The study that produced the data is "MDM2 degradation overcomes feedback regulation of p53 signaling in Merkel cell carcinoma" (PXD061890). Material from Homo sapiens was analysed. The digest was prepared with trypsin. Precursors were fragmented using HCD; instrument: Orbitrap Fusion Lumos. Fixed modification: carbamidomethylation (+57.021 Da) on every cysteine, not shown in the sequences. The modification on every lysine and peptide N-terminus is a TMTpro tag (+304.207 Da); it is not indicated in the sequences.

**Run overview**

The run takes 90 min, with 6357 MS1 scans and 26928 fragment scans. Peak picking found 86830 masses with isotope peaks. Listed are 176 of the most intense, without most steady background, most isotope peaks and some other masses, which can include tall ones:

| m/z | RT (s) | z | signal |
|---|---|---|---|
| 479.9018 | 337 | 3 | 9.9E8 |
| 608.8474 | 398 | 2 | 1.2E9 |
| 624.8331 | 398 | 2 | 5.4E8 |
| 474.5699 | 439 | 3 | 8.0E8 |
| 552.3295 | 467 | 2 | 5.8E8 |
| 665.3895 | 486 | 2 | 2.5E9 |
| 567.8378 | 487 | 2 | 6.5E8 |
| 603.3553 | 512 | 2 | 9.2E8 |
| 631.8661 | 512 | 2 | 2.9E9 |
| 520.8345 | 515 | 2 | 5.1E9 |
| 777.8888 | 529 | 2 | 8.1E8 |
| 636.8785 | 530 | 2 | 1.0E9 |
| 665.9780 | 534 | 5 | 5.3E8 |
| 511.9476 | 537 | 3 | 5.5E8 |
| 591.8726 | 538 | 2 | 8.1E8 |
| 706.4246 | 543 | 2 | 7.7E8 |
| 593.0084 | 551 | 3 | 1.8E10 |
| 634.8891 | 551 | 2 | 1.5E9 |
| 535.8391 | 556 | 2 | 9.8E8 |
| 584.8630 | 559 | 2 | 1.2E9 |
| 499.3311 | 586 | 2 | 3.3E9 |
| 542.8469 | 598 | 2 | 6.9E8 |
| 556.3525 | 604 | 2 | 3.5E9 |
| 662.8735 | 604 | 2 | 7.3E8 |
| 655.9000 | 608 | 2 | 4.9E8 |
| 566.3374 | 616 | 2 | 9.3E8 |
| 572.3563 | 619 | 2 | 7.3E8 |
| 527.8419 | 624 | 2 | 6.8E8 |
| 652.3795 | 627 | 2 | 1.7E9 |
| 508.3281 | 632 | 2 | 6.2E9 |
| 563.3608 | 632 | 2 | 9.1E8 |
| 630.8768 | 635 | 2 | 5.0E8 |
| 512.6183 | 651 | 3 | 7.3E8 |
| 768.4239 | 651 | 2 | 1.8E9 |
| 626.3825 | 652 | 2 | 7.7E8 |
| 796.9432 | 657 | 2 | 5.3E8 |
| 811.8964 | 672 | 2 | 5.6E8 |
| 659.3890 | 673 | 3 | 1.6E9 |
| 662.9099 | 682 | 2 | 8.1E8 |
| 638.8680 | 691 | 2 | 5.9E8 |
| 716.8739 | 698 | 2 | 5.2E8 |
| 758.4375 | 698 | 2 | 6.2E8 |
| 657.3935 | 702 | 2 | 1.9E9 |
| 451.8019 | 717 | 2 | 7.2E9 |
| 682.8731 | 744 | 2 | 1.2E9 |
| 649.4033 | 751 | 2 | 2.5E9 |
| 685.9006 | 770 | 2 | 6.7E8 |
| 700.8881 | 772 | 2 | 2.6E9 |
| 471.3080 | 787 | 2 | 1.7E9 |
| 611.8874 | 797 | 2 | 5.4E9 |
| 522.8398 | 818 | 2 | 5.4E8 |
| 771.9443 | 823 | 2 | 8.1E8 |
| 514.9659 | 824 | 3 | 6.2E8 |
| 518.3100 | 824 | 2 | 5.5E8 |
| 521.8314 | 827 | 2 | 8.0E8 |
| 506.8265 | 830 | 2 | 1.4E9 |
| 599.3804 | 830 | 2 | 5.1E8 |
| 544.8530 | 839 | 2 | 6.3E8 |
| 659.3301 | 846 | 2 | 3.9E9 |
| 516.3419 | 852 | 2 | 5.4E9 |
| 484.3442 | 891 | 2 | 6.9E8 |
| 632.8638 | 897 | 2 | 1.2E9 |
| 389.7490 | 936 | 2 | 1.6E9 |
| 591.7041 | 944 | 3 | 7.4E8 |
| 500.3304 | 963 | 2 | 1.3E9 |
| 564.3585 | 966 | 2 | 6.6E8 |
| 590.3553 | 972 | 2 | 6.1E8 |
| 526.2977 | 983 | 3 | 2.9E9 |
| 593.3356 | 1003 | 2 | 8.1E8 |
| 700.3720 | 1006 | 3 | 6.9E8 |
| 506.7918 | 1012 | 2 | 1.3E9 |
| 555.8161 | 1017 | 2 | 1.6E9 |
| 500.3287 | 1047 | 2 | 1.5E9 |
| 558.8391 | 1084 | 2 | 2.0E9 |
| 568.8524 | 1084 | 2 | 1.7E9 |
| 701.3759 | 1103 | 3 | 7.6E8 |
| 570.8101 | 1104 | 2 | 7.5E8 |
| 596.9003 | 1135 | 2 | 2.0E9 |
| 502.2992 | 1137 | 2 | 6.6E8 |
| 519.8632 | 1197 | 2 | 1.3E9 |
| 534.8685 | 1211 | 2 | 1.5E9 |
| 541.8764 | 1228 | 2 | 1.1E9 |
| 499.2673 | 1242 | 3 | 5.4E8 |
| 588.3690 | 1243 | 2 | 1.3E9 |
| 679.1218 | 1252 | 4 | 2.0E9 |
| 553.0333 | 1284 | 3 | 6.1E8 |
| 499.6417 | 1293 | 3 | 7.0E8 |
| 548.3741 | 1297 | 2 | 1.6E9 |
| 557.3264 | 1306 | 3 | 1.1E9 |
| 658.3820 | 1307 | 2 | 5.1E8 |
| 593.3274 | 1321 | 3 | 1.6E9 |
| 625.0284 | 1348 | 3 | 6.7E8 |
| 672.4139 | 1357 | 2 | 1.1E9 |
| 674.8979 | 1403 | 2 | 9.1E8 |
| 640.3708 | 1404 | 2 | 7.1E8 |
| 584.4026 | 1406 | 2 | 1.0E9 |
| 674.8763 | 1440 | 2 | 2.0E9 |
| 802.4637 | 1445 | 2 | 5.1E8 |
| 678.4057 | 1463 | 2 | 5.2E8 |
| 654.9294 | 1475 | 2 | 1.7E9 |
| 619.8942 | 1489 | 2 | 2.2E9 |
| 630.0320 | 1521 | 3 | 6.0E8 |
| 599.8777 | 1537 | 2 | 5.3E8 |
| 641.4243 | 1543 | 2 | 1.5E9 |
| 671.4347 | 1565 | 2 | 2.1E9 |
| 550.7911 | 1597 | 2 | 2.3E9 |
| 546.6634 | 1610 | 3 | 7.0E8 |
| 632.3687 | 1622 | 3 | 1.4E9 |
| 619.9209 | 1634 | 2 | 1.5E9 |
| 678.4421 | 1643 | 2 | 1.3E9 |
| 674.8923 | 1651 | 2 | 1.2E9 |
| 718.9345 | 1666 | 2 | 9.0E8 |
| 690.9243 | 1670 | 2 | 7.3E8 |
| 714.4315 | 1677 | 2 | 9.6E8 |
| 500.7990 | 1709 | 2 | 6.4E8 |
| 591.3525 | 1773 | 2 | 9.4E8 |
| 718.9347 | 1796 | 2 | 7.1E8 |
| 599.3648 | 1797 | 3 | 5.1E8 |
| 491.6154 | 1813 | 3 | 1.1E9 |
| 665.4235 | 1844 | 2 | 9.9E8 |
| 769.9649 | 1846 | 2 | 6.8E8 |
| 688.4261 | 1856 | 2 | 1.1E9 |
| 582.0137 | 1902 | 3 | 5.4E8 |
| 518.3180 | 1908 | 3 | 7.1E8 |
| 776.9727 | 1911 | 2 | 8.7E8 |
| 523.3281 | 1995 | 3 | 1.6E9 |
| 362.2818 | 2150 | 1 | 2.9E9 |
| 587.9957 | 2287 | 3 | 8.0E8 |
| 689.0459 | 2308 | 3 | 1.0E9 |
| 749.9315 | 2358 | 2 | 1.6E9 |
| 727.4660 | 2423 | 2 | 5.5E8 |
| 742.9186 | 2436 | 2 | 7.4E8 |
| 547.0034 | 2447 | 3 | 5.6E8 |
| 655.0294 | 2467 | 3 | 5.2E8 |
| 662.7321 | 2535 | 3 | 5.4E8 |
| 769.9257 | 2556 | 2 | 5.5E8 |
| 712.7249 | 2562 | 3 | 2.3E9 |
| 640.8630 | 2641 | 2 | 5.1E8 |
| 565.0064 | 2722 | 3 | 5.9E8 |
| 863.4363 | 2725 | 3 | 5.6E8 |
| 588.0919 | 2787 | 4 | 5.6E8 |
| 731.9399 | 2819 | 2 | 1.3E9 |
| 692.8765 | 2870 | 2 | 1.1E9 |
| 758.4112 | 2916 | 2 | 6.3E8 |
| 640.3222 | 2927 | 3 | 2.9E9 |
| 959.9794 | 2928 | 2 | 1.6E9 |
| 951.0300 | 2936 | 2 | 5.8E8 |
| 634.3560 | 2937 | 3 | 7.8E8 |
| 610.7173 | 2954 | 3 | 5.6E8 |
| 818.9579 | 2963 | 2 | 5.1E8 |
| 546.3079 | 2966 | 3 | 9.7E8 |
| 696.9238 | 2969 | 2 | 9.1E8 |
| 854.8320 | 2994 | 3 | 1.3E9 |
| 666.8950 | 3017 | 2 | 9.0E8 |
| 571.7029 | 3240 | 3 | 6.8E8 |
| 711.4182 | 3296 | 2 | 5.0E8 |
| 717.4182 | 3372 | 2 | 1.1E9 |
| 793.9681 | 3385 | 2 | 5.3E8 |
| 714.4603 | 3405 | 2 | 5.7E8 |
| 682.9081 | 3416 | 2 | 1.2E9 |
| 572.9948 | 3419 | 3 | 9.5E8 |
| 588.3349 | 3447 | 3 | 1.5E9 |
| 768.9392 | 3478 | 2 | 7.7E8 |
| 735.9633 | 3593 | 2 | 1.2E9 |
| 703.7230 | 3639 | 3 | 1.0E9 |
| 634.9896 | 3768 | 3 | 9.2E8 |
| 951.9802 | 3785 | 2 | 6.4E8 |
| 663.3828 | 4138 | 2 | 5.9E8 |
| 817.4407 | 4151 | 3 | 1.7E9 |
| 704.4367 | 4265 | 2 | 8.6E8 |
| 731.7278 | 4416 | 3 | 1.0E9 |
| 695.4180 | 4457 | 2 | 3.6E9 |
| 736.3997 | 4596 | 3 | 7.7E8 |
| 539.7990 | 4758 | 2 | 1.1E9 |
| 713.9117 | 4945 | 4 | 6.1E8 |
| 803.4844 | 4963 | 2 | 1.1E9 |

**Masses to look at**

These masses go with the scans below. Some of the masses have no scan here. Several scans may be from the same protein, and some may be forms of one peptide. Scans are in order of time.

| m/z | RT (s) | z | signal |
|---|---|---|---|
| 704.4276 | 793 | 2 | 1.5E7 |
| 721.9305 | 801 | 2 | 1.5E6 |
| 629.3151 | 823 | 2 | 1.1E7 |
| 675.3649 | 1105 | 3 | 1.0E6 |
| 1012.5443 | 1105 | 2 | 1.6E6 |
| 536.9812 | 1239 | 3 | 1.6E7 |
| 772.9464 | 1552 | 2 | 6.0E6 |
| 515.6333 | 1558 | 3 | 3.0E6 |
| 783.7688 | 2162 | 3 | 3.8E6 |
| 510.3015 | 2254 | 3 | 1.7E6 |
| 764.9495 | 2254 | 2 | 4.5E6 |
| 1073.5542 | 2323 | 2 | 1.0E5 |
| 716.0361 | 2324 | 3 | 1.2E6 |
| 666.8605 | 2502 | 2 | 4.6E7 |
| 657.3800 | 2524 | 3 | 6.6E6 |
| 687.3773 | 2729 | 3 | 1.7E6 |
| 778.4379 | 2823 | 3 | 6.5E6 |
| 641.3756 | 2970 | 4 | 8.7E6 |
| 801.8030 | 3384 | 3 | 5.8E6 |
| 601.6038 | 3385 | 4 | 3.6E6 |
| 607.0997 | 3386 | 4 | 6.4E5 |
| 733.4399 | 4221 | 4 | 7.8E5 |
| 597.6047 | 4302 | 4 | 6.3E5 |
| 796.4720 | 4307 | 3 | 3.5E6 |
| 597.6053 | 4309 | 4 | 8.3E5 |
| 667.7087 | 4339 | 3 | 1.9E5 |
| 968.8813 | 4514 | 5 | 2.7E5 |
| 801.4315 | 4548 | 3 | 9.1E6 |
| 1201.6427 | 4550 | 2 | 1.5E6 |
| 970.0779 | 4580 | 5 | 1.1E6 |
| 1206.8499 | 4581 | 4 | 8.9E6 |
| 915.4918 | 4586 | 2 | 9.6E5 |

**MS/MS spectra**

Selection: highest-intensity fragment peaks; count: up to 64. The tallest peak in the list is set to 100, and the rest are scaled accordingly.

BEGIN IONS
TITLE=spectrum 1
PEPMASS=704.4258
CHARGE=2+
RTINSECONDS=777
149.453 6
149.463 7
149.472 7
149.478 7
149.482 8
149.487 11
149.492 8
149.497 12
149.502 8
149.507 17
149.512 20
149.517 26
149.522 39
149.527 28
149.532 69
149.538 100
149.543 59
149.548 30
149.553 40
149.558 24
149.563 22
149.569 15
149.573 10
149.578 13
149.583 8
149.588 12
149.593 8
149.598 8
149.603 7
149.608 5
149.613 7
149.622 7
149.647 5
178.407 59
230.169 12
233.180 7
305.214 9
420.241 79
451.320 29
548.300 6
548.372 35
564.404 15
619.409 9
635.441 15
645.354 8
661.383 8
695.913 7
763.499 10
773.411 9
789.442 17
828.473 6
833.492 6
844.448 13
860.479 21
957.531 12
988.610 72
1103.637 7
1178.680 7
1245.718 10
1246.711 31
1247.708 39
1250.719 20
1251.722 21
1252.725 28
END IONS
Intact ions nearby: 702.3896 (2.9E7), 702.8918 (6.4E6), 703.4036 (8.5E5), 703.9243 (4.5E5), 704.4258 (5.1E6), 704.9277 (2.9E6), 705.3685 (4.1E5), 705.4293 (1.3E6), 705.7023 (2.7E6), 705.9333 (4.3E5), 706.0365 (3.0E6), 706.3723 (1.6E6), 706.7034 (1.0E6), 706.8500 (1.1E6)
Matches:
* DPQQALK, high
Fragment matches: 305.21 whole tag; 420.24 b1; 451.32 y1; 564.40 y2; 635.44 y3; 645.35 b3; 695.91 p-NH3²⁺; 763.50 y4; 773.41 b4; 844.45 b5; 957.53 b6; 988.61 y6

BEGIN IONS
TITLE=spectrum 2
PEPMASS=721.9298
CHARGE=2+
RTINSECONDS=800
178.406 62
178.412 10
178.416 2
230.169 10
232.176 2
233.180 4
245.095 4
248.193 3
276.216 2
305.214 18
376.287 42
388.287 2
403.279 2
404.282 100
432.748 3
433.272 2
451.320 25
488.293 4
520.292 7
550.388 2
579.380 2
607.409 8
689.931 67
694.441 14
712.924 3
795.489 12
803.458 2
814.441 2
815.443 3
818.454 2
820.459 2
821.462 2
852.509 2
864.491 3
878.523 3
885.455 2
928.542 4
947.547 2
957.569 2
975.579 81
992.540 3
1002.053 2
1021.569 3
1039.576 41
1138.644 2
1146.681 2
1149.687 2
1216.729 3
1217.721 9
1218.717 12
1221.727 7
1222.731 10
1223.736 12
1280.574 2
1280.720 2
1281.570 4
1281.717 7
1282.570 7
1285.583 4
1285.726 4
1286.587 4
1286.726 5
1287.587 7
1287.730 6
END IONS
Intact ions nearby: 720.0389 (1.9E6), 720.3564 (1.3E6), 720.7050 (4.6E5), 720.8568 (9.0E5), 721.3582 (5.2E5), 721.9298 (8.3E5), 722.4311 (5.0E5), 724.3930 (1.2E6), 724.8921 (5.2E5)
Matches:
* VPM(+15.99)TSGVK, high
Fragment matches: 305.21 whole tag; 376.29 a1; 404.28 b1; 451.32 y1; 488.29 y7-CH4SO²⁺; 520.29 y7²⁺; 550.39 y2; 607.41 y3; 689.93 p-CH4SO²⁺; 694.44 y4; 712.92 p-H2O²⁺; 795.49 y5; 878.52 y6-CH4SO; 928.54 b7-CH4SO; 975.58 y7-CH4SO; 992.54 b7; 1021.57 y7-H2O; 1039.58 y7

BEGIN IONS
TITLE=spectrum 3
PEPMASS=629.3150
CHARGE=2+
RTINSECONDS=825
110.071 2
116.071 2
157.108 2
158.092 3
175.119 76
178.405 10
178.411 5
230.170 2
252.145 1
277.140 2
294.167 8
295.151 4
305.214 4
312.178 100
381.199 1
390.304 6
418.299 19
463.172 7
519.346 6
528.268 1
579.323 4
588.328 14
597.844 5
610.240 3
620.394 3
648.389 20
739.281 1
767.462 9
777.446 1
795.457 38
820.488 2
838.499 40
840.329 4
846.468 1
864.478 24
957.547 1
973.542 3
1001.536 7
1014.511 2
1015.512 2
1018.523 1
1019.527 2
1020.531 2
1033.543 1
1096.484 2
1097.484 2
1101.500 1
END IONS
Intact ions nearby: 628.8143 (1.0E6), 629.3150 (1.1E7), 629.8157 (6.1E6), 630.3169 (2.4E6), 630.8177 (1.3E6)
Matches:
* LTEGMSCR, fairly high
Fragment matches: 157.11 y1-H2O; 158.09 y1-NH3; 175.12 y1; 305.21 whole tag; 390.30 a1; 418.30 b1; 519.35 b2; 610.24 y5; 620.39 a3; 648.39 b3; 739.28 y6; 840.33 y7

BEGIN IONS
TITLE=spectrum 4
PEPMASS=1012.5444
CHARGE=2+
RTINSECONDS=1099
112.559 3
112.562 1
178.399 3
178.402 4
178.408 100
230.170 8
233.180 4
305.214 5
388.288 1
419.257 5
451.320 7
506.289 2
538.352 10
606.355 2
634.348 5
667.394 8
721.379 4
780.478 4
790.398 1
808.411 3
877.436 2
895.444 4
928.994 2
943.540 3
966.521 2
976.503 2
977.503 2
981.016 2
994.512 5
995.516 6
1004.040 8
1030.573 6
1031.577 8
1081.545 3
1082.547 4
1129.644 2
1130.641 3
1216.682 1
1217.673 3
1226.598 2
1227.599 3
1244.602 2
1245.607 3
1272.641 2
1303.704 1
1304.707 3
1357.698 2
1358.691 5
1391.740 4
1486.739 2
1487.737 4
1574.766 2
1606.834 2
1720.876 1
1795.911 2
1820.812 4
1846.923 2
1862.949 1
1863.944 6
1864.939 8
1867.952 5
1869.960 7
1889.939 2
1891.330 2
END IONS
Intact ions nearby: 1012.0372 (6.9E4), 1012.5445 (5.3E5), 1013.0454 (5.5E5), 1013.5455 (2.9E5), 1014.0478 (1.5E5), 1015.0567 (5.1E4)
Matches:
* NSQSSSVSYLESK, high
Fragment matches: 305.21 whole tag; 419.26 b1; 451.32 y1; 506.29 b2; 538.35 y2; 606.36 a3; 634.35 b3; 667.39 y3; 721.38 b4; 780.48 y4; 790.40 b5-H2O; 808.41 b5; 877.44 b6-H2O; 895.44 b6; 943.54 y5; 966.52 a7; 976.50 b7-H2O; 977.50 b7-H2O 13C; 994.51 b7; 995.52 b7 13C; 1030.57 y6; 1031.58 y6 13C; 1081.55 b8; 1082.55 b8 13C; 1129.64 y7; 1216.68 y8; 1226.60 b9-H2O; 1244.60 b9; 1303.70 y9; 1357.70 b10; 1486.74 b11

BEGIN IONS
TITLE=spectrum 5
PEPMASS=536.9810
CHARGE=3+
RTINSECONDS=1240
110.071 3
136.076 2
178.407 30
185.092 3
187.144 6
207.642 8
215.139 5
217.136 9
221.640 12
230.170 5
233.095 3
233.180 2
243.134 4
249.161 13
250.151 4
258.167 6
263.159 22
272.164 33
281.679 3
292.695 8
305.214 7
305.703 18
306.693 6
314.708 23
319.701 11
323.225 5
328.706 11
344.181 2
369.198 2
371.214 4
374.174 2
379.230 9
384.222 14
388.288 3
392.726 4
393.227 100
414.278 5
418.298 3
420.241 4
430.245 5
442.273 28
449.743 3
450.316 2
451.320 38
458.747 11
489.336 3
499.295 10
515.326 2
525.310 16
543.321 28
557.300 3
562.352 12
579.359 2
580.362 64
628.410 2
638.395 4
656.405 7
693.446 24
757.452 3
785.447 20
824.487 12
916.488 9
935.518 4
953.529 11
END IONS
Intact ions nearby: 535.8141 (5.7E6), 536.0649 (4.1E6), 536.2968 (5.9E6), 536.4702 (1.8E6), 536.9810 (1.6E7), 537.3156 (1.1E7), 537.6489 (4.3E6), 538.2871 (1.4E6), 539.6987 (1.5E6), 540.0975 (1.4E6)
Matches:
* HTIEMIEK, high
Fragment matches: 110.07 imm. H; 187.14 int TI-CO; 215.14 int TI; 221.64 b1²⁺; 243.13 int IE; 263.16 b2-H2O²⁺; 272.16 b2²⁺; 281.68 y2-H2O²⁺; 305.21 whole tag; 319.70 b3-H2O²⁺; 328.71 b3²⁺; 344.18 int TIE; 374.17 int IEM; 384.22 b4-H2O²⁺; 393.23 b4²⁺; 414.28 a1; 442.27 b1; 449.74 b5-H2O²⁺; 451.32 y1; 458.75 b5²⁺; 515.33 a2; 525.31 b2-H2O; 543.32 b2; 562.35 y2-H2O; 580.36 y2; 628.41 a3; 638.40 b3-H2O; 656.41 b3; 693.45 y3; 757.45 a4; 785.45 b4; 824.49 y4; 916.49 b5; 935.52 y5-H2O; 953.53 y5

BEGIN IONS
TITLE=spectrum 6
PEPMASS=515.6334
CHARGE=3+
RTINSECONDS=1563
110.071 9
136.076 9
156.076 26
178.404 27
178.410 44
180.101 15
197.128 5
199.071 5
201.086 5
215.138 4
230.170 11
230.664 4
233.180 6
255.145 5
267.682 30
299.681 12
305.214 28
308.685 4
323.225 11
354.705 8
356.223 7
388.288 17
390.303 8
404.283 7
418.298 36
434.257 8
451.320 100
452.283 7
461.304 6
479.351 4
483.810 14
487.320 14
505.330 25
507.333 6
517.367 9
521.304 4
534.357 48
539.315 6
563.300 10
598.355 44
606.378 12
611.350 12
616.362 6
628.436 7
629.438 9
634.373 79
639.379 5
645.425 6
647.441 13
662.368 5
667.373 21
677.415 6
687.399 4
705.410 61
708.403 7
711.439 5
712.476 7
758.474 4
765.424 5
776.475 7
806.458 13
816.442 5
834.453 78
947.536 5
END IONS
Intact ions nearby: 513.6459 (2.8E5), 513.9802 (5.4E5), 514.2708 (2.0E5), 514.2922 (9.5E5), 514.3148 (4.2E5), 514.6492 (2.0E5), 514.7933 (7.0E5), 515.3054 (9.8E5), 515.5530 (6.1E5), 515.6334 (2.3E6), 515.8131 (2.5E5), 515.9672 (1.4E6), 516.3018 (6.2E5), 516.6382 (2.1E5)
Matches:
* LSEAELM(+15.99)K, high
Fragment matches: 201.09 int EA; 267.68 y2-CH4SO²⁺; 299.68 y2²⁺; 305.21 whole tag; 356.22 y3²⁺; 390.30 a1; 418.30 b1; 451.32 y1; 487.32 b2-H2O; 505.33 b2; 534.36 y2-CH4SO; 598.36 y2; 606.38 a3; 616.36 b3-H2O; 634.37 b3; 647.44 y3-CH4SO; 677.42 a4; 687.40 b4-H2O; 705.41 b4; 711.44 y3; 806.46 a5; 816.44 b5-H2O; 834.45 b5; 947.54 b6

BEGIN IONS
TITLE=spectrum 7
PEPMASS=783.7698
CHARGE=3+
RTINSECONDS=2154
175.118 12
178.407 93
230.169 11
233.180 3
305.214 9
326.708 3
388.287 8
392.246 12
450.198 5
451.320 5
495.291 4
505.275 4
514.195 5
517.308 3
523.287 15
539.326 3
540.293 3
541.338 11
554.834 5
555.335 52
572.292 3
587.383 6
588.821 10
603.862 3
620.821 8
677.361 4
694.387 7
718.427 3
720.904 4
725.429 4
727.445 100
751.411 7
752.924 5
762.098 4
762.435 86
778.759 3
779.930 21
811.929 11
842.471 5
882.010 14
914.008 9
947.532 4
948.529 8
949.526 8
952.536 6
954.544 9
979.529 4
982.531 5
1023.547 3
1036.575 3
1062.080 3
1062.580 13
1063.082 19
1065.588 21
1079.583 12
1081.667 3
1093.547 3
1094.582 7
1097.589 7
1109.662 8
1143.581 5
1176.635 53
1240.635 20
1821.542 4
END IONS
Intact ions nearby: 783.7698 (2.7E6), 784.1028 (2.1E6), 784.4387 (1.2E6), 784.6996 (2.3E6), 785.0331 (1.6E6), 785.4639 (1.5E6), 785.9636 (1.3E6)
Matches:
* SMPGKPPGM(+15.99)DPIASALR, high
Fragment matches: 175.12 y1; 305.21 whole tag; 392.25 b1; 495.29 a2; 505.28 b2-H2O; 514.20 int PPGM(+15.99)D; 517.31 y5; 523.29 b2; 540.29 y11-CH4SO²⁺; 555.34 b5²⁺; 572.29 y11²⁺; 587.38 int PGK; 588.82 y12-CH4SO²⁺; 603.86 b6²⁺; 620.82 y12²⁺; 677.36 b4; 718.43 int MPGK; 727.45 y7; 762.44 p-CH4SO³⁺; 811.93 b10²⁺; 842.47 y8; 882.01 y15-CH4SO²⁺; 914.01 y15²⁺; 947.53 y16-CH4SO²⁺; 979.53 y16²⁺; 982.53 y10-CH4SO; 1079.58 b16-NH3²⁺; 1081.67 a5; 1109.66 b5; 1143.58 y11; 1176.64 y12-CH4SO; 1240.64 y12

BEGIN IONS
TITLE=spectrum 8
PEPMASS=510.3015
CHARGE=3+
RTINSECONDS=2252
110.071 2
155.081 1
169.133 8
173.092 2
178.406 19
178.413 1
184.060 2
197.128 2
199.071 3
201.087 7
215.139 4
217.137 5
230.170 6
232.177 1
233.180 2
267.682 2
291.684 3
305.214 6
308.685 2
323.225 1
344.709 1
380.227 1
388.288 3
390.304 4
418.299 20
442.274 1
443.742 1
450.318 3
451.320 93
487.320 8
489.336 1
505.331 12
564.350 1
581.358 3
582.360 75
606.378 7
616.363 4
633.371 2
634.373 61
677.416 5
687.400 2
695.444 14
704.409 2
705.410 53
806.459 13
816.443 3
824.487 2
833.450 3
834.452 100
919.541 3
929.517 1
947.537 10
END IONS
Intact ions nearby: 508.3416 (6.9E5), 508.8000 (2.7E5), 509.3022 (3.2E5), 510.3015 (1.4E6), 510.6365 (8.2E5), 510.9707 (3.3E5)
Relative to scan 6, the neutral mass is about 16.00 Da lighter. Recurring here: that scan's b1, b2, b3, b4, b5, b6 and y1. Shifted by that mass, divided by the ion's charge: that scan's y2 to 582.36, y2²⁺ to 291.68, y3 to 695.44.
Matches:
* LSEAELMK, high
Fragment matches: 173.09 int EA-CO; 201.09 int EA; 291.68 y2²⁺; 305.21 whole tag; 390.30 a1; 418.30 b1; 451.32 y1; 487.32 b2-H2O; 505.33 b2; 564.35 y2-H2O; 582.36 y2; 606.38 a3; 616.36 b3-H2O; 634.37 b3; 677.42 a4; 687.40 b4-H2O; 695.44 y3; 705.41 b4; 806.46 a5; 816.44 b5-H2O; 824.49 y4; 834.45 b5; 919.54 a6; 929.52 b6-H2O; 947.54 b6

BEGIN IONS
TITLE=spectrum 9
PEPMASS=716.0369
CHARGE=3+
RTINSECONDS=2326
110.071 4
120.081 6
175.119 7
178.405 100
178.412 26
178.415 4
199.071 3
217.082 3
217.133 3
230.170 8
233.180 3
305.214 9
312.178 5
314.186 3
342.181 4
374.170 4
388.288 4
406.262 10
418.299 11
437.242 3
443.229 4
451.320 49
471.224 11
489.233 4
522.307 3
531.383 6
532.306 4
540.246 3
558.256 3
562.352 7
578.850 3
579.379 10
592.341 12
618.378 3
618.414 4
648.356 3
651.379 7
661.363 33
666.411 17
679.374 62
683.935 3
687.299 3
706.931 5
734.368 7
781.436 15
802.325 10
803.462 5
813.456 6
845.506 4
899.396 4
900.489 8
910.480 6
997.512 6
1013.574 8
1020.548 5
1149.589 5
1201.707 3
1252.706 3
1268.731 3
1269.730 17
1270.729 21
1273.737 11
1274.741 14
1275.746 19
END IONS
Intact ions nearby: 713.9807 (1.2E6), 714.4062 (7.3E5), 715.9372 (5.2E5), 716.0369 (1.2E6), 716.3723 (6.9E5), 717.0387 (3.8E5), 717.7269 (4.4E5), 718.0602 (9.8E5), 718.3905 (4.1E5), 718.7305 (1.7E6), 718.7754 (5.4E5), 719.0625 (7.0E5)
Matches:
* TWSPPFESEDSQK, high
Fragment matches: 120.08 imm. F; 305.21 whole tag; 342.18 int PPF; 374.17 int PFE; 406.26 b1; 451.32 y1; 471.22 int PPFE; 558.26 int PPFES; 562.35 y2-NH3; 579.38 y2; 592.34 b2; 651.38 a3; 661.36 b3-H2O; 666.41 y3; 679.37 b3; 687.30 int PPFESE; 734.37 y10²⁺; 781.44 y4; 910.48 y5; 997.51 y6; 1020.55 b6; 1149.59 b7
Apparently also in the isolation window: LISPQNLSVR [z=2] - 175.12 y1; 531.38 b2; 618.41 b3; 813.46 y7; 900.49 y8; 1013.57 y9

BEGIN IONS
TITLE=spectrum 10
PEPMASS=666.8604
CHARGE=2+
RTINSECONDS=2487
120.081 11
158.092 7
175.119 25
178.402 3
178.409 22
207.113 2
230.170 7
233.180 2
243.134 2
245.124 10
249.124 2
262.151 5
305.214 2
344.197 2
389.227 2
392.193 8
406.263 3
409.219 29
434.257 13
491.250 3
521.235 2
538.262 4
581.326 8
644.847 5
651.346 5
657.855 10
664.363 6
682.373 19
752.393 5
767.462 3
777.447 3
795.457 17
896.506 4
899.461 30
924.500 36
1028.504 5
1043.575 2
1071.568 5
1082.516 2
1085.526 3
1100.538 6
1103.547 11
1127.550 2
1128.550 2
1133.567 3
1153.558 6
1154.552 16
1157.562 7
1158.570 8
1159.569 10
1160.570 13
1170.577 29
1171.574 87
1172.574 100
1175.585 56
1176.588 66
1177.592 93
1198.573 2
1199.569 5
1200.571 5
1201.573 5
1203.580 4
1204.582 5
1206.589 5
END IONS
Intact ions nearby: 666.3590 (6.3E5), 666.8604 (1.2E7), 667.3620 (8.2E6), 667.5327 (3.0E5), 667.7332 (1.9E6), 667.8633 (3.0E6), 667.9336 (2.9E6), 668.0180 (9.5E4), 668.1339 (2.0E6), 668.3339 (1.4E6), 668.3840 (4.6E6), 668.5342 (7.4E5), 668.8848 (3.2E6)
Matches:
* EFTLEFSR, high
Fragment matches: 120.08 imm. F; 158.09 y1-NH3; 175.12 y1; 245.12 y2-NH3; 262.15 y2; 305.21 whole tag; 392.19 y3-NH3; 406.26 a1; 409.22 y3; 434.26 b1; 491.25 int FTLE; 521.24 y4-NH3; 538.26 y4; 581.33 b2; 651.35 y5; 657.86 p-H2O²⁺; 664.36 b3-H2O; 682.37 b3; 752.39 y6; 767.46 a4; 777.45 b4-H2O; 795.46 b4; 896.51 a5; 899.46 y7; 924.50 b5; 1043.58 a6; 1071.57 b6

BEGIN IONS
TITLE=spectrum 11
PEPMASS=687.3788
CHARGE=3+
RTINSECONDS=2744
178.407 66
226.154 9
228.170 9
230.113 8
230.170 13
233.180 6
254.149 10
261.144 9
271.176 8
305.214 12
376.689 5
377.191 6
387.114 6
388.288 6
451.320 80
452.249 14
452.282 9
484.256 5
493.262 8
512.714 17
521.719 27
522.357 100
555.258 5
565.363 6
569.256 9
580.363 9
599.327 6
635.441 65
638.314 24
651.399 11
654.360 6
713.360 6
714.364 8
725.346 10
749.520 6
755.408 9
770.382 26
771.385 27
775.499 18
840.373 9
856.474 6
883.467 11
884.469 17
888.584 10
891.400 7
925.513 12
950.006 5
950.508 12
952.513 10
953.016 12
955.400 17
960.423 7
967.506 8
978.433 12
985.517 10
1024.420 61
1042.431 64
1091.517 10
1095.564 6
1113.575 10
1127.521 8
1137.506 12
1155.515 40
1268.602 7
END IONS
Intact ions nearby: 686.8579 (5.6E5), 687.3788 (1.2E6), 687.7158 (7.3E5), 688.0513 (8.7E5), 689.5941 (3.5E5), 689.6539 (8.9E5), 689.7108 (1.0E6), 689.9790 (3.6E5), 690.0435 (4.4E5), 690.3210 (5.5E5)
Matches:
* M(+15.99)GESDDSILR(+0.98)LAK, fairly high
Fragment matches: 271.18 int LR(+0.98); 305.21 whole tag; 451.32 y1; 452.25 b1; 522.36 y2; 635.44 y3; 638.31 b3; 725.35 b4; 775.50 y4-NH3; 840.37 b5; 888.58 y5-NH3; 891.40 b6-CH4SO; 955.40 b6; 978.43 b7-CH4SO; 1024.42 b7-H2O; 1042.43 b7; 1091.52 b8-CH4SO; 1127.52 a8; 1137.51 b8-H2O; 1155.52 b8; 1268.60 b9

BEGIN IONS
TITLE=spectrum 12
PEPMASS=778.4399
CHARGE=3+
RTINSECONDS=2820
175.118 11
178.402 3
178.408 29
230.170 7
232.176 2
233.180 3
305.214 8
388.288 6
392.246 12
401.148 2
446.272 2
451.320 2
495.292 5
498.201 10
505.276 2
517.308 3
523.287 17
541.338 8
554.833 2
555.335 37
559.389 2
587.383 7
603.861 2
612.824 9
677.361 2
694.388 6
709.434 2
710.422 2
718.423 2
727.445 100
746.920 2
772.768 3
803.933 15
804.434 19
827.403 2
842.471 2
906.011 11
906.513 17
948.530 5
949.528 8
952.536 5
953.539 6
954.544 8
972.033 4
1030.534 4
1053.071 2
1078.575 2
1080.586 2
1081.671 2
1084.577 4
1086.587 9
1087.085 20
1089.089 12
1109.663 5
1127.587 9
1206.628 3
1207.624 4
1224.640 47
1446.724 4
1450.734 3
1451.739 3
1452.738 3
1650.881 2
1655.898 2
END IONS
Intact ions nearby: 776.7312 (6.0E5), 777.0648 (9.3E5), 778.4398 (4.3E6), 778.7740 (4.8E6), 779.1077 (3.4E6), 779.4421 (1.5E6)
Against scan 7, the neutral mass is about 15.99 Da lighter. Recurring here: that scan's b4, b5, b5²⁺, b6²⁺, y1, y5, y7 and y8. Shifted by that mass, divided by the ion's charge: that scan's b10²⁺ to 803.93, y11 to 1127.59, y12 to 1224.64, y12²⁺ to 612.82, y15²⁺ to 906.01.
Matches:
* SMPGKPPGMDPIASALR, high
Fragment matches: 175.12 y1; 305.21 whole tag; 392.25 b1; 401.15 int PGMD; 446.27 y4; 495.29 a2; 498.20 int PPGMD; 505.28 b2-H2O; 517.31 y5; 523.29 b2; 555.34 b5²⁺; 587.38 int PGK; 603.86 b6²⁺; 612.82 y12²⁺; 677.36 b4; 709.43 y7-H2O; 710.42 y7-NH3; 718.42 int MPGK; 727.45 y7; 772.77 p-NH3³⁺; 803.93 b10²⁺; 804.43 b10²⁺ 13C; 842.47 y8; 906.01 y15²⁺; 906.51 y15²⁺ 13C; 1030.53 y10; 1081.67 a5; 1109.66 b5; 1127.59 y11; 1206.63 y12-H2O; 1207.62 y12-H2O 13C; 1224.64 y12

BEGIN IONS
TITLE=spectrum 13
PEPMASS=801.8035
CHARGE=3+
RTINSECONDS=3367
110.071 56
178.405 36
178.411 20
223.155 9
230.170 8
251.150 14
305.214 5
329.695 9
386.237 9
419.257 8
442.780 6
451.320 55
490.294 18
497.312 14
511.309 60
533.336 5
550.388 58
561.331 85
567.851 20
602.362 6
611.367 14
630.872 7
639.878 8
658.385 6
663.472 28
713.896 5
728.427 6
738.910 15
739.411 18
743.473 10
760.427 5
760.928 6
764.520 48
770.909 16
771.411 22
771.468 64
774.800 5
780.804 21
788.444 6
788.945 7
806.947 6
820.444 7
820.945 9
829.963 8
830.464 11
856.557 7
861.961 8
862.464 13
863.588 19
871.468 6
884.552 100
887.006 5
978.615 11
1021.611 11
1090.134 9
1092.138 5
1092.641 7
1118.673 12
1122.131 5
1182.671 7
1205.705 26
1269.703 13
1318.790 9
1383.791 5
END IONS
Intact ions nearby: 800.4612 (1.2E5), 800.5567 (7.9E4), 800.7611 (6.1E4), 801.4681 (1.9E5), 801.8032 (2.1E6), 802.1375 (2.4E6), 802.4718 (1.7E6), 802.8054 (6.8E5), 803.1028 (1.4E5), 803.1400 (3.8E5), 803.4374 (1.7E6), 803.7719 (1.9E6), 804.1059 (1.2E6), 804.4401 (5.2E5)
Matches:
* NAAPILHLSGM(+15.99)DVTIVK, high
Fragment matches: 110.07 imm. H; 223.16 int LH-CO; 251.15 int LH; 305.21 whole tag; 419.26 b1; 451.32 y1; 490.29 b2; 511.31 b7²⁺; 533.34 a3; 550.39 y2; 561.33 b3; 567.85 b8²⁺; 602.36 b9-H2O²⁺; 611.37 b9²⁺; 630.87 b10-H2O²⁺; 639.88 b10²⁺; 658.39 b4; 663.47 y3; 728.43 y11-CH4SO²⁺; 743.47 a5; 760.43 y11²⁺; 760.93 y11²⁺ 13C; 764.52 y4; 770.91 b12²⁺; 771.41 b12²⁺ 13C; 771.47 b5; 820.44 b13²⁺; 820.95 b13²⁺ 13C; 856.56 a6; 861.96 b14-H2O²⁺; 862.46 b14-H2O²⁺ 13C; 863.59 y5; 884.55 b6; 978.62 y6; 1021.61 b7; 1118.67 y8-CH4SO; 1182.67 y8; 1205.71 y9-CH4SO; 1269.70 y9; 1318.79 y10-CH4SO

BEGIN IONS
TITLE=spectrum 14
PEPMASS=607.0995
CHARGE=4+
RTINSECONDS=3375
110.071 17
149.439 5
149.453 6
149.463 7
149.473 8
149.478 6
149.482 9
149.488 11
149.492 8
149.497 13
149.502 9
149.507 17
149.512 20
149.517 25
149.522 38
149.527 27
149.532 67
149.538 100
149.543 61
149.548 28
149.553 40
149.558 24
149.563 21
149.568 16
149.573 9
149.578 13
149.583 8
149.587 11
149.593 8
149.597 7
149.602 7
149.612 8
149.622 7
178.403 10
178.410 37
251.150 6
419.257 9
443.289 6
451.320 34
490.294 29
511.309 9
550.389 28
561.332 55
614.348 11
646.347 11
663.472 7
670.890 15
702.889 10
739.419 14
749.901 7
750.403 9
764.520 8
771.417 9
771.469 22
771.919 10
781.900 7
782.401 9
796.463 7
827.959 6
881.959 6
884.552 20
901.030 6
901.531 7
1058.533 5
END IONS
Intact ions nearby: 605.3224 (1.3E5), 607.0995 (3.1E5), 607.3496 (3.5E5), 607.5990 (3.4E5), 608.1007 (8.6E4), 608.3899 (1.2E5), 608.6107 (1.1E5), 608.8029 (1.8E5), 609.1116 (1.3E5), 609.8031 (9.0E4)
Compared with scan 13, this peptide measures about 21.98 Da heavier. Recurring here: that scan's b3, b5, b6, b7²⁺, y1, y2, y3 and y4. Moved by the same mass, divided by the ion's charge: scan 13's b12²⁺ to 781.90, y11²⁺ to 771.42.
Matches:
* NAAPILHLSGM(+15.99)DVTIVK + a sodium ion in place of a proton (+21.982 Da) (site open), fairly high
Fragment matches: 110.07 imm. H; 419.26 b1; 451.32 y1; 490.29 b2; 511.31 b7²⁺; 550.39 y2; 561.33 b3; 614.35 y9-CH4SO²⁺; 646.35 y9²⁺; 663.47 y3; 670.89 y10-CH4SO²⁺; 702.89 y10²⁺; 739.42 y11-CH4SO²⁺; 764.52 y4; 771.42 y11²⁺; 771.47 b5; 771.92 y11²⁺ 13C; 781.90 b12²⁺; 782.40 b12²⁺ 13C; 827.96 y12²⁺; 881.96 b14²⁺; 884.55 b6

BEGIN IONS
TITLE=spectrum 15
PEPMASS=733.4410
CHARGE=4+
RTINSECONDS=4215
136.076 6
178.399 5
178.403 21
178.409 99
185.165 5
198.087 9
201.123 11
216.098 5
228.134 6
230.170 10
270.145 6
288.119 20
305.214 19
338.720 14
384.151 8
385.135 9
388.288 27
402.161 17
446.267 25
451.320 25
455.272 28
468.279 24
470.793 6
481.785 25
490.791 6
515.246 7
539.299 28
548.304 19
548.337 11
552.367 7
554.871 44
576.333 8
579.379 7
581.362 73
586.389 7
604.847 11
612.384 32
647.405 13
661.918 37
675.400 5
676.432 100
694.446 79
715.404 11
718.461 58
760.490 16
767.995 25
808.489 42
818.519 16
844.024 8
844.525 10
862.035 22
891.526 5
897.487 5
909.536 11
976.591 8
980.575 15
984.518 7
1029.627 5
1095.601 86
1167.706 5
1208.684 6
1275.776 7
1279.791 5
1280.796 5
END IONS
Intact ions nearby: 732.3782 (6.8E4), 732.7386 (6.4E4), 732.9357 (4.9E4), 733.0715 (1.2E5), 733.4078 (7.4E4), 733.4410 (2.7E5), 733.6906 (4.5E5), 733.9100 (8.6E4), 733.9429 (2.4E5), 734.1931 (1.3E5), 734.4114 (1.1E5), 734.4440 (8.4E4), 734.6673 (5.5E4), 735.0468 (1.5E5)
Matches:
* YIINTADISTVIVDKPQK, high
Fragment matches: 136.08 imm. Y; 198.09 int NT-H2O; 201.12 int IS; 216.10 int NT; 228.13 int IN; 288.12 int TAD; 305.21 whole tag; 338.72 y3²⁺; 402.16 int NTAD; 451.32 y1; 468.28 b1; 548.34 int DK; 554.87 y4²⁺; 579.38 y2; 581.36 b2; 612.38 y5²⁺; 647.41 int VDK; 661.92 y6²⁺; 676.43 y3; 694.45 b3; 718.46 y7²⁺; 760.49 int IVDK; 768.00 y8²⁺; 808.49 b4; 818.52 y9²⁺; 862.04 y10²⁺; 891.53 b5-H2O; 909.54 b5; 980.58 b6; 1095.60 b7; 1208.68 b8

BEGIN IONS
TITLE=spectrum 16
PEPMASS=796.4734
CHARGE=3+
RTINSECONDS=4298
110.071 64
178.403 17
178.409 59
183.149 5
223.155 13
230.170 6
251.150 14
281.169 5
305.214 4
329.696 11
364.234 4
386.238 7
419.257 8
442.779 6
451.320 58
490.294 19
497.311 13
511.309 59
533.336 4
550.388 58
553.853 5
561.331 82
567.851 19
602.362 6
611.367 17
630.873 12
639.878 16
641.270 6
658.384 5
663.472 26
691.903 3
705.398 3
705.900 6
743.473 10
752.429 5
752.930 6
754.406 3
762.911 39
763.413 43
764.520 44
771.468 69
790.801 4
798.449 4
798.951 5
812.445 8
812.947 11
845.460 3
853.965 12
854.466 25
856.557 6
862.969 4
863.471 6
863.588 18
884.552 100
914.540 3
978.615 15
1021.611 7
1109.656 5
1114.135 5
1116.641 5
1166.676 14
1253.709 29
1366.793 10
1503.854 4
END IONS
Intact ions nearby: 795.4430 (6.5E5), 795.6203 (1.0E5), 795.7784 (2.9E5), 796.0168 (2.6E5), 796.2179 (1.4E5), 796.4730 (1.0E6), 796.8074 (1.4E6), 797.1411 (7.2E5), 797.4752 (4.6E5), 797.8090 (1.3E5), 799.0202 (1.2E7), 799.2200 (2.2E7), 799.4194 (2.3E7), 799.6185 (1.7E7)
Compared with scan 13, this peptide measures about 15.99 Da lighter. Shared peaks include that scan's b9²⁺, b10²⁺, y1, y2, y3, y4, y5 and y6. Moved by the same mass, divided by the ion's charge: that scan's b12²⁺ to 762.91, b13²⁺ to 812.45, y8 to 1166.68, y9 to 1253.71, y11²⁺ to 752.43.
Matches:
* NAAPILHLSGMDVTIVK, high
Fragment matches: 110.07 imm. H; 223.16 int LH-CO; 251.15 int LH; 305.21 whole tag; 364.23 int ILH; 419.26 b1; 451.32 y1; 490.29 b2; 511.31 b7²⁺; 533.34 a3; 550.39 y2; 561.33 b3; 567.85 b8²⁺; 602.36 b9-H2O²⁺; 611.37 b9²⁺; 630.87 b10-H2O²⁺; 639.88 b10²⁺; 658.38 b4; 663.47 y3; 705.40 b11²⁺; 705.90 b11²⁺ 13C; 743.47 a5; 752.43 y11²⁺; 752.93 y11²⁺ 13C; 754.41 b12-NH3²⁺; 762.91 b12²⁺; 763.41 b12²⁺ 13C; 764.52 y4; 771.47 b5; 790.80 p-NH3³⁺; 812.45 b13²⁺; 812.95 b13²⁺ 13C; 853.97 b14-H2O²⁺; 856.56 a6; 862.97 b14²⁺; 863.47 b14²⁺ 13C; 863.59 y5; 884.55 b6; 978.62 y6; 1021.61 b7; 1109.66 y7; 1166.68 y8; 1253.71 y9; 1366.79 y10; 1503.85 y11

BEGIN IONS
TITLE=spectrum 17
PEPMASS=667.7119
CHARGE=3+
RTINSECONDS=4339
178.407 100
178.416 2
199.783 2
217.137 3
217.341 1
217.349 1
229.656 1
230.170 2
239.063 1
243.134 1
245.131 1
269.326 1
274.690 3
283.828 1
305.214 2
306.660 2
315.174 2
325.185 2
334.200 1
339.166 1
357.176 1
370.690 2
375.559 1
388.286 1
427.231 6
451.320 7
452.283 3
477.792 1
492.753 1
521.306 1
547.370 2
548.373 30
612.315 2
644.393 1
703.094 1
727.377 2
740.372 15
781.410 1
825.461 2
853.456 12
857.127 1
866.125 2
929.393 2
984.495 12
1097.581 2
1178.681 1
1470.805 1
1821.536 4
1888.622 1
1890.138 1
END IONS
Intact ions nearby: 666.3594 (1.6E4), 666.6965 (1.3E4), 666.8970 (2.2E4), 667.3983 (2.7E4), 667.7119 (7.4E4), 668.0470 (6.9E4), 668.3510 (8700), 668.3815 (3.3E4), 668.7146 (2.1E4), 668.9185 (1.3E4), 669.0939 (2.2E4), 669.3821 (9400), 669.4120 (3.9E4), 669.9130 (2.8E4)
Matches:
* FCQLMIENLPK, high
Fragment matches: 274.69 y2²⁺; 305.21 whole tag; 325.19 int NLP; 339.17 int IEN-H2O; 357.18 int IEN; 451.32 y1; 452.28 b1; 548.37 y2; 612.32 b2; 740.37 b3; 825.46 a4; 853.46 b4; 984.50 b5; 1097.58 b6

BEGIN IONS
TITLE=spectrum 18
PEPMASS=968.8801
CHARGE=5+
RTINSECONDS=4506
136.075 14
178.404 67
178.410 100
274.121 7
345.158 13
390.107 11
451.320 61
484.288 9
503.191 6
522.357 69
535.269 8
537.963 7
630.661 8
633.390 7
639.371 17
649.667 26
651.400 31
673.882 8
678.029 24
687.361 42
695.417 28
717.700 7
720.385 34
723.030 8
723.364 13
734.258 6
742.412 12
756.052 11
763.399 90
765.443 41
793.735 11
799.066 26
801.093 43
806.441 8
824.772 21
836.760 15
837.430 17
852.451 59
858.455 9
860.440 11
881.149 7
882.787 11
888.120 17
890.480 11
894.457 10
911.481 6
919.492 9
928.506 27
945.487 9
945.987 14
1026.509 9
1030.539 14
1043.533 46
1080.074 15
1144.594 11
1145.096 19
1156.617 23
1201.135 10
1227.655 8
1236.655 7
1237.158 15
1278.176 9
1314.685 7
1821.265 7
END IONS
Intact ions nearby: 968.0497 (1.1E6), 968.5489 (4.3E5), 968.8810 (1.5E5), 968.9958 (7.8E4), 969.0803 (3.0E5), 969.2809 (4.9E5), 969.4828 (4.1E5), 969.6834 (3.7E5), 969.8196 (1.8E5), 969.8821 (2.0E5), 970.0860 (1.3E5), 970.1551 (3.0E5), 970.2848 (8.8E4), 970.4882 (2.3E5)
Matches:
* DDKPVNCH(+15.99)QYDGLVELATICALCNDSALDYNEAK, low
Fragment matches: 136.08 imm. Y; 345.16 int ICA; 390.11 int CND; 451.32 y1; 484.29 b3²⁺; 503.19 int LCND; 522.36 y2; 535.27 b2; 633.39 y3-H2O; 639.37 b6²⁺; 651.40 y3; 723.03 b13³⁺; 723.36 b13³⁺ 13C; 756.05 b14³⁺; 765.44 y4; 799.07 b15³⁺; 836.76 b16³⁺; 860.44 b17³⁺; 911.48 y5-NH3; 928.51 y5; 1026.51 y6-NH3; 1043.53 y6; 1156.62 y7; 1227.66 y8; 1314.69 y9

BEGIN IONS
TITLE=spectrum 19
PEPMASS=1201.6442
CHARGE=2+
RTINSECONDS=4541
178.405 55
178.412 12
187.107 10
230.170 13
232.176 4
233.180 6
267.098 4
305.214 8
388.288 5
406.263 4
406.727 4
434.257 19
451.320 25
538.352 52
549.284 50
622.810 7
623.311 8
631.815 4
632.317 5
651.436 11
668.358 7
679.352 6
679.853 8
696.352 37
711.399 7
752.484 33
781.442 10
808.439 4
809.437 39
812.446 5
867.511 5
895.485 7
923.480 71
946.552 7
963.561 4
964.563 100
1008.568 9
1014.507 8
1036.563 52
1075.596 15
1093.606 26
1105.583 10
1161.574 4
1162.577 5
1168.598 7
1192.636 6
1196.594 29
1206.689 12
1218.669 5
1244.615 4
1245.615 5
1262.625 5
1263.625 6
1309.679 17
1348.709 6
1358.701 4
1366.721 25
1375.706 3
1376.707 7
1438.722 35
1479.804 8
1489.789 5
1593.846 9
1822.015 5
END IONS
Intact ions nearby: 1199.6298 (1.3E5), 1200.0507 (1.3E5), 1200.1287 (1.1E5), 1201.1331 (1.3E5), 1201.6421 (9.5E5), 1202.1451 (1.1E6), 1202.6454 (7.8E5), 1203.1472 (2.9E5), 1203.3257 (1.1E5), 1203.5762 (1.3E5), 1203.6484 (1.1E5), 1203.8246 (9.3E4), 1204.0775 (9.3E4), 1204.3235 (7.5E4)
Matches:
* EDFLNICIEPDTISK, high
Fragment matches: 305.21 whole tag; 406.26 a1; 434.26 b1; 451.32 y1; 538.35 y2; 549.28 b2; 651.44 y3; 668.36 a3; 696.35 b3; 752.48 y4; 781.44 a4; 809.44 b4; 867.51 y5; 895.49 a5; 923.48 b5; 946.55 y6-H2O; 964.56 y6; 1008.57 a6; 1036.56 b6; 1075.60 y7-H2O; 1093.61 y7; 1168.60 a7; 1192.64 p-H2O²⁺; 1196.59 b7; 1206.69 y8; 1309.68 b8; 1348.71 y9-H2O; 1366.72 y9; 1438.72 b9; 1479.80 y10; 1593.85 y11

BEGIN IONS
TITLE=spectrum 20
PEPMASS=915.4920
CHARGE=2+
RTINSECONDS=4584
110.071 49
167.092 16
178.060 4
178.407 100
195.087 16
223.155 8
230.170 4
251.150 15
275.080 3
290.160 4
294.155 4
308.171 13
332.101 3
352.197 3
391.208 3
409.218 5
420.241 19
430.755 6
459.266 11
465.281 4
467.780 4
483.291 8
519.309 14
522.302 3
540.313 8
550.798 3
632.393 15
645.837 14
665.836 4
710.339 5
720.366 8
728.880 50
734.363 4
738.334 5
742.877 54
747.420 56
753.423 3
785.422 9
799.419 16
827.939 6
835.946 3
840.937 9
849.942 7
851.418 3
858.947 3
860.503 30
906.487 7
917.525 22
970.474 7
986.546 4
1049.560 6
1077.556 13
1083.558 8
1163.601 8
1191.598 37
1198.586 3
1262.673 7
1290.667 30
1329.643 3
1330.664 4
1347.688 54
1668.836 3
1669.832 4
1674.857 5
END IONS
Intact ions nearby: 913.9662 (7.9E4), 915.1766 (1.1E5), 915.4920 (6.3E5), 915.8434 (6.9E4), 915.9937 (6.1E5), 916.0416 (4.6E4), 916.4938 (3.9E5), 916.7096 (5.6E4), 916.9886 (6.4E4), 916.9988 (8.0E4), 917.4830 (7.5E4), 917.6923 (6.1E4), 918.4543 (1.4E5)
Matches:
* DVLDLGCNVGHLTL, high
Fragment matches: 110.07 imm. H; 167.09 int GH-CO; 195.09 int GH; 223.16 int HL-CO; 251.15 int HL; 275.08 int CN; 294.16 int VGH; 308.17 int GHL; 332.10 int GCN; 352.20 int HLT; 409.22 int GHLT; 420.24 b1; 465.28 y4-H2O; 483.29 y4; 519.31 b2; 522.30 y5-H2O; 540.31 y5; 632.39 b3; 734.36 b11-NH3²⁺; 742.88 b11²⁺; 747.42 b4; 753.42 y7; 799.42 b12²⁺; 840.94 b13-H2O²⁺; 849.94 b13²⁺; 860.50 b5; 906.49 p-H2O²⁺; 917.53 b6; 970.47 y9; 1049.56 a7; 1077.56 b7; 1083.56 y10; 1163.60 a8; 1191.60 b8; 1198.59 y11; 1262.67 a9; 1290.67 b9; 1330.66 b10-NH3; 1347.69 b10

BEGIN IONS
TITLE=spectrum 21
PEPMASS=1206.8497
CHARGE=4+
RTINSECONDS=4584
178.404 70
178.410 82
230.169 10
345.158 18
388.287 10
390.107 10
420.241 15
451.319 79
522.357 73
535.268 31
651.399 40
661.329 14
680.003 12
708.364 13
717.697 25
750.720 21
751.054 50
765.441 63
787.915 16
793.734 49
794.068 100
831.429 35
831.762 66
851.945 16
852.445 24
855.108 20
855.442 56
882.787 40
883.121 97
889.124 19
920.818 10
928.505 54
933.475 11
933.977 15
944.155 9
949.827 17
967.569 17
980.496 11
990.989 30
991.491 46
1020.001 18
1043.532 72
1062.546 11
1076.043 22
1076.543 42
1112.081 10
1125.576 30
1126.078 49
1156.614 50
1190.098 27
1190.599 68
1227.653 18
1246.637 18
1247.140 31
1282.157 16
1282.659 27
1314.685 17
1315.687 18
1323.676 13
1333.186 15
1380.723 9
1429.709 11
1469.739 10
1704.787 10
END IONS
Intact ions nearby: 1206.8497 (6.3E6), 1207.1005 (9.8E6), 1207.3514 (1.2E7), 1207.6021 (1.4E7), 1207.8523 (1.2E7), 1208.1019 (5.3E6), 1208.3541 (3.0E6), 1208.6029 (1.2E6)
Matches:
* DDKPVNCHQYDGLVELATICALCNDSALDYNEAK, high
Fragment matches: 345.16 int ICA; 390.11 int CND; 420.24 b1; 451.32 y1; 522.36 y2; 535.27 b2; 651.40 y3; 680.00 b12³⁺; 717.70 b13³⁺; 750.72 b14³⁺; 751.05 b14³⁺ 13C; 765.44 y4; 787.92 b8²⁺; 793.73 b15³⁺; 794.07 b15³⁺ 13C; 831.43 b16³⁺; 831.76 b16³⁺ 13C; 851.95 b9²⁺; 852.45 b9²⁺ 13C; 855.11 b17³⁺; 855.44 b17³⁺ 13C; 928.51 y5; 933.48 b10²⁺; 933.98 b10²⁺ 13C; 967.57 b3; 990.99 b11²⁺; 991.49 b11²⁺ 13C; 1043.53 y6; 1076.04 b13²⁺; 1076.54 b13²⁺ 13C; 1125.58 b14²⁺; 1126.08 b14²⁺ 13C; 1156.61 y7; 1190.10 b15²⁺; 1190.60 b15²⁺ 13C; 1227.65 y8; 1246.64 b16²⁺; 1247.14 b16²⁺ 13C; 1282.16 b17²⁺; 1282.66 b17²⁺ 13C; 1314.69 y9; 1315.69 y9 13C; 1323.68 b18-H2O²⁺; 1380.72 b19-NH3²⁺; 1429.71 y10

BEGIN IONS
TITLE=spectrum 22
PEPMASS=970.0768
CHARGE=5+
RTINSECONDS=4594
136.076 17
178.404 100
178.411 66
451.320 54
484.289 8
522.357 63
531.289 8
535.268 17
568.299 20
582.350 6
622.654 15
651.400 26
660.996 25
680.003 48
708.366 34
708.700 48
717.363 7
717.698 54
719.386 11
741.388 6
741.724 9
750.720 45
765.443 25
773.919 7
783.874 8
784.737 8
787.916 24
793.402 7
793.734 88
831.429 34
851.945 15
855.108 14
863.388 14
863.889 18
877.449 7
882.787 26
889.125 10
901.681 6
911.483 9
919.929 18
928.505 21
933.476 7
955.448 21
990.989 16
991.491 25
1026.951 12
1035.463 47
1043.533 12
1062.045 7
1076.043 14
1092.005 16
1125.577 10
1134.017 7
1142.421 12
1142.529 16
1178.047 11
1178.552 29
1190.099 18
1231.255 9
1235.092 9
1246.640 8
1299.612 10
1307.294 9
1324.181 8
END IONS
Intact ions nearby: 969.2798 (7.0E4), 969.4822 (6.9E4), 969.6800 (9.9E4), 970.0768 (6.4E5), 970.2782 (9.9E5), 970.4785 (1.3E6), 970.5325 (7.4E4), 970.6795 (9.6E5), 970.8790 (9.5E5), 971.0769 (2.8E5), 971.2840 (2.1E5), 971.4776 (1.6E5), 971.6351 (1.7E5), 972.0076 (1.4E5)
Against scan 21, this peptide measures about 21.98 Da heavier. The peaks in common include scan 21's b16³⁺, b17³⁺, y1, y2, y3, y4, y5 and y6.
Matches:
* DDKPVNCHQYDGLVELATICALCNDSALDYNEAK with a sodium ion in place of a proton (+21.982 Da) (unlocalised), fairly high
Fragment matches: 136.08 imm. Y; 451.32 y1; 484.29 b3²⁺; 522.36 y2; 535.27 b2; 568.30 b9³⁺; 582.35 b5²⁺; 622.65 b10³⁺; 651.40 y3; 661.00 b11³⁺; 680.00 b12³⁺; 717.70 b13³⁺; 719.39 b7²⁺; 750.72 b14³⁺; 765.44 y4; 787.92 b8²⁺; 793.73 b15³⁺; 831.43 b16³⁺; 851.95 b9²⁺; 855.11 b17³⁺; 863.39 y12²⁺; 863.89 y12²⁺ 13C; 911.48 y5-NH3; 919.93 y13²⁺; 928.51 y5; 933.48 b10²⁺; 955.45 y14²⁺; 990.99 b11²⁺; 991.49 b11²⁺ 13C; 1026.95 y15-NH3²⁺; 1035.46 y15²⁺; 1043.53 y6; 1076.04 b13²⁺; 1092.01 y16²⁺; 1125.58 b14²⁺; 1134.02 y17-NH3²⁺; 1142.53 y17²⁺; 1178.05 y18²⁺; 1178.55 y18²⁺ 13C; 1190.10 b15²⁺; 1246.64 b16²⁺; 1324.18 b18-NH3²⁺

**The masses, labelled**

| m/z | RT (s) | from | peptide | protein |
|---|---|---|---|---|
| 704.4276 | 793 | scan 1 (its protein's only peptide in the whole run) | DPQQALK | ERCC1 (rests on one peptide) |
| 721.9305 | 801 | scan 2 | VPM(+15.99)TSGVK | ATP2A2 |
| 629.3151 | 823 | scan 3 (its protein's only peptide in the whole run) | LTEGMSCR | ATAD3C (rests on one peptide) |
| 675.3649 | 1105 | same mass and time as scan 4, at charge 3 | NSQSSSVSYLESK | PHF3 |
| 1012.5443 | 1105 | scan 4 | NSQSSSVSYLESK | PHF3 |
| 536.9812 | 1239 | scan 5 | HTIEMIEK | PHF3 |
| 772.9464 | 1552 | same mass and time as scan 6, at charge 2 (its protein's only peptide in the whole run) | LSEAELM(+15.99)K | OPTN (rests on one peptide) |
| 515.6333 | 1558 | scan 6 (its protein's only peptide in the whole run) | LSEAELM(+15.99)K | OPTN (rests on one peptide) |
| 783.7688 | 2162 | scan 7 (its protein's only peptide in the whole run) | SMPGKPPGM(+15.99)DPIASALR | TLE3 (or a close relative) (rests on one peptide) |
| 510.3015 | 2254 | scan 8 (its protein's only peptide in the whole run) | LSEAELMK | OPTN (rests on one peptide) |
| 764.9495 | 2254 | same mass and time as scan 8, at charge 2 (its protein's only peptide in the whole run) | LSEAELMK | OPTN (rests on one peptide) |
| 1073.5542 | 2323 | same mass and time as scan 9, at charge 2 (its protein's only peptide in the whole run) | TWSPPFESEDSQK | INSR (rests on one peptide) |
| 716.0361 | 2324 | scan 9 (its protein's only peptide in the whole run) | TWSPPFESEDSQK | INSR (rests on one peptide) |
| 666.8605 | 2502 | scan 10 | EFTLEFSR | ATP2A2 (or a close relative) |
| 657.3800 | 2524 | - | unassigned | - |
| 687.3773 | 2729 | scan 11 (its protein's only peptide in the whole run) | M(+15.99)GESDDSILR(+0.98)LAK | RPS21 (rests on one peptide) |
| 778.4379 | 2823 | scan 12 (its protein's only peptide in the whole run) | SMPGKPPGMDPIASALR | TLE3 (or a close relative) (rests on one peptide) |
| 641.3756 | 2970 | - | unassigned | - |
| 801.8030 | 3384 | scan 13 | NAAPILHLSGM(+15.99)DVTIVK | AGK |
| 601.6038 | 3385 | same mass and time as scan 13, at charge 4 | NAAPILHLSGM(+15.99)DVTIVK | AGK |
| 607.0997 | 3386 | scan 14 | NAAPILHLSGM(+15.99)DVTIVK and a sodium ion in place of a proton (+21.982 Da), position not fixed by the fragments | AGK |
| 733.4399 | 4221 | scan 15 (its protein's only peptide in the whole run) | YIINTADISTVIVDKPQK | ACSL6 (rests on one peptide) |
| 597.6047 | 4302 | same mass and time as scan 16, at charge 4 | NAAPILHLSGMDVTIVK | AGK |
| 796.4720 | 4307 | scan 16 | NAAPILHLSGMDVTIVK | AGK |
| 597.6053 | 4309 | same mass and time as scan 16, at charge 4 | NAAPILHLSGMDVTIVK | AGK |
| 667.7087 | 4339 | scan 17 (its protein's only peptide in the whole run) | FCQLMIENLPK | EXOC6 (rests on one peptide) |
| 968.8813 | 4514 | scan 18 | DDKPVNCH(+15.99)QYDGLVELATICALCNDSALDYNEAK (uncertain) | ATP2A2, if the peptide is right |
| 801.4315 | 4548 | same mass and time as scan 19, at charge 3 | EDFLNICIEPDTISK | AGK |
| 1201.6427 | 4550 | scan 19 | EDFLNICIEPDTISK | AGK |
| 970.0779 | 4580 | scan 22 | DDKPVNCHQYDGLVELATICALCNDSALDYNEAK + a sodium ion in place of a proton (+21.982 Da) (site open) | ATP2A2 |
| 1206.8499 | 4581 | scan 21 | DDKPVNCHQYDGLVELATICALCNDSALDYNEAK | ATP2A2 |
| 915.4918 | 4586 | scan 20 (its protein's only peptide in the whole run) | DVLDLGCNVGHLTL | MEPCE (rests on one peptide) |

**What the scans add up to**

- Scans 2, 10, 21 and 22: 3 peptides of Sarcoplasmic/endoplasmic reticulum calcium ATPase 2 (ATP2A2, P16615). These scans cover residues 398-431, 482-489 and 534-541 of its 1042 residues. 1 of the peptides could also come from a close relative. Scan 18 may belong here too.
- Scans 4 and 5: 2 peptides of PHD finger protein 3 (PHF3, Q92576). These scans cover residues 472-484 and 1033-1040 of its 2039 residues.
- Scans 13, 14, 16 and 19: 2 peptides of Acylglycerol kinase, mitochondrial (AGK, Q53H12). These scans cover residues 83-99 and 328-342 of its 422 residues.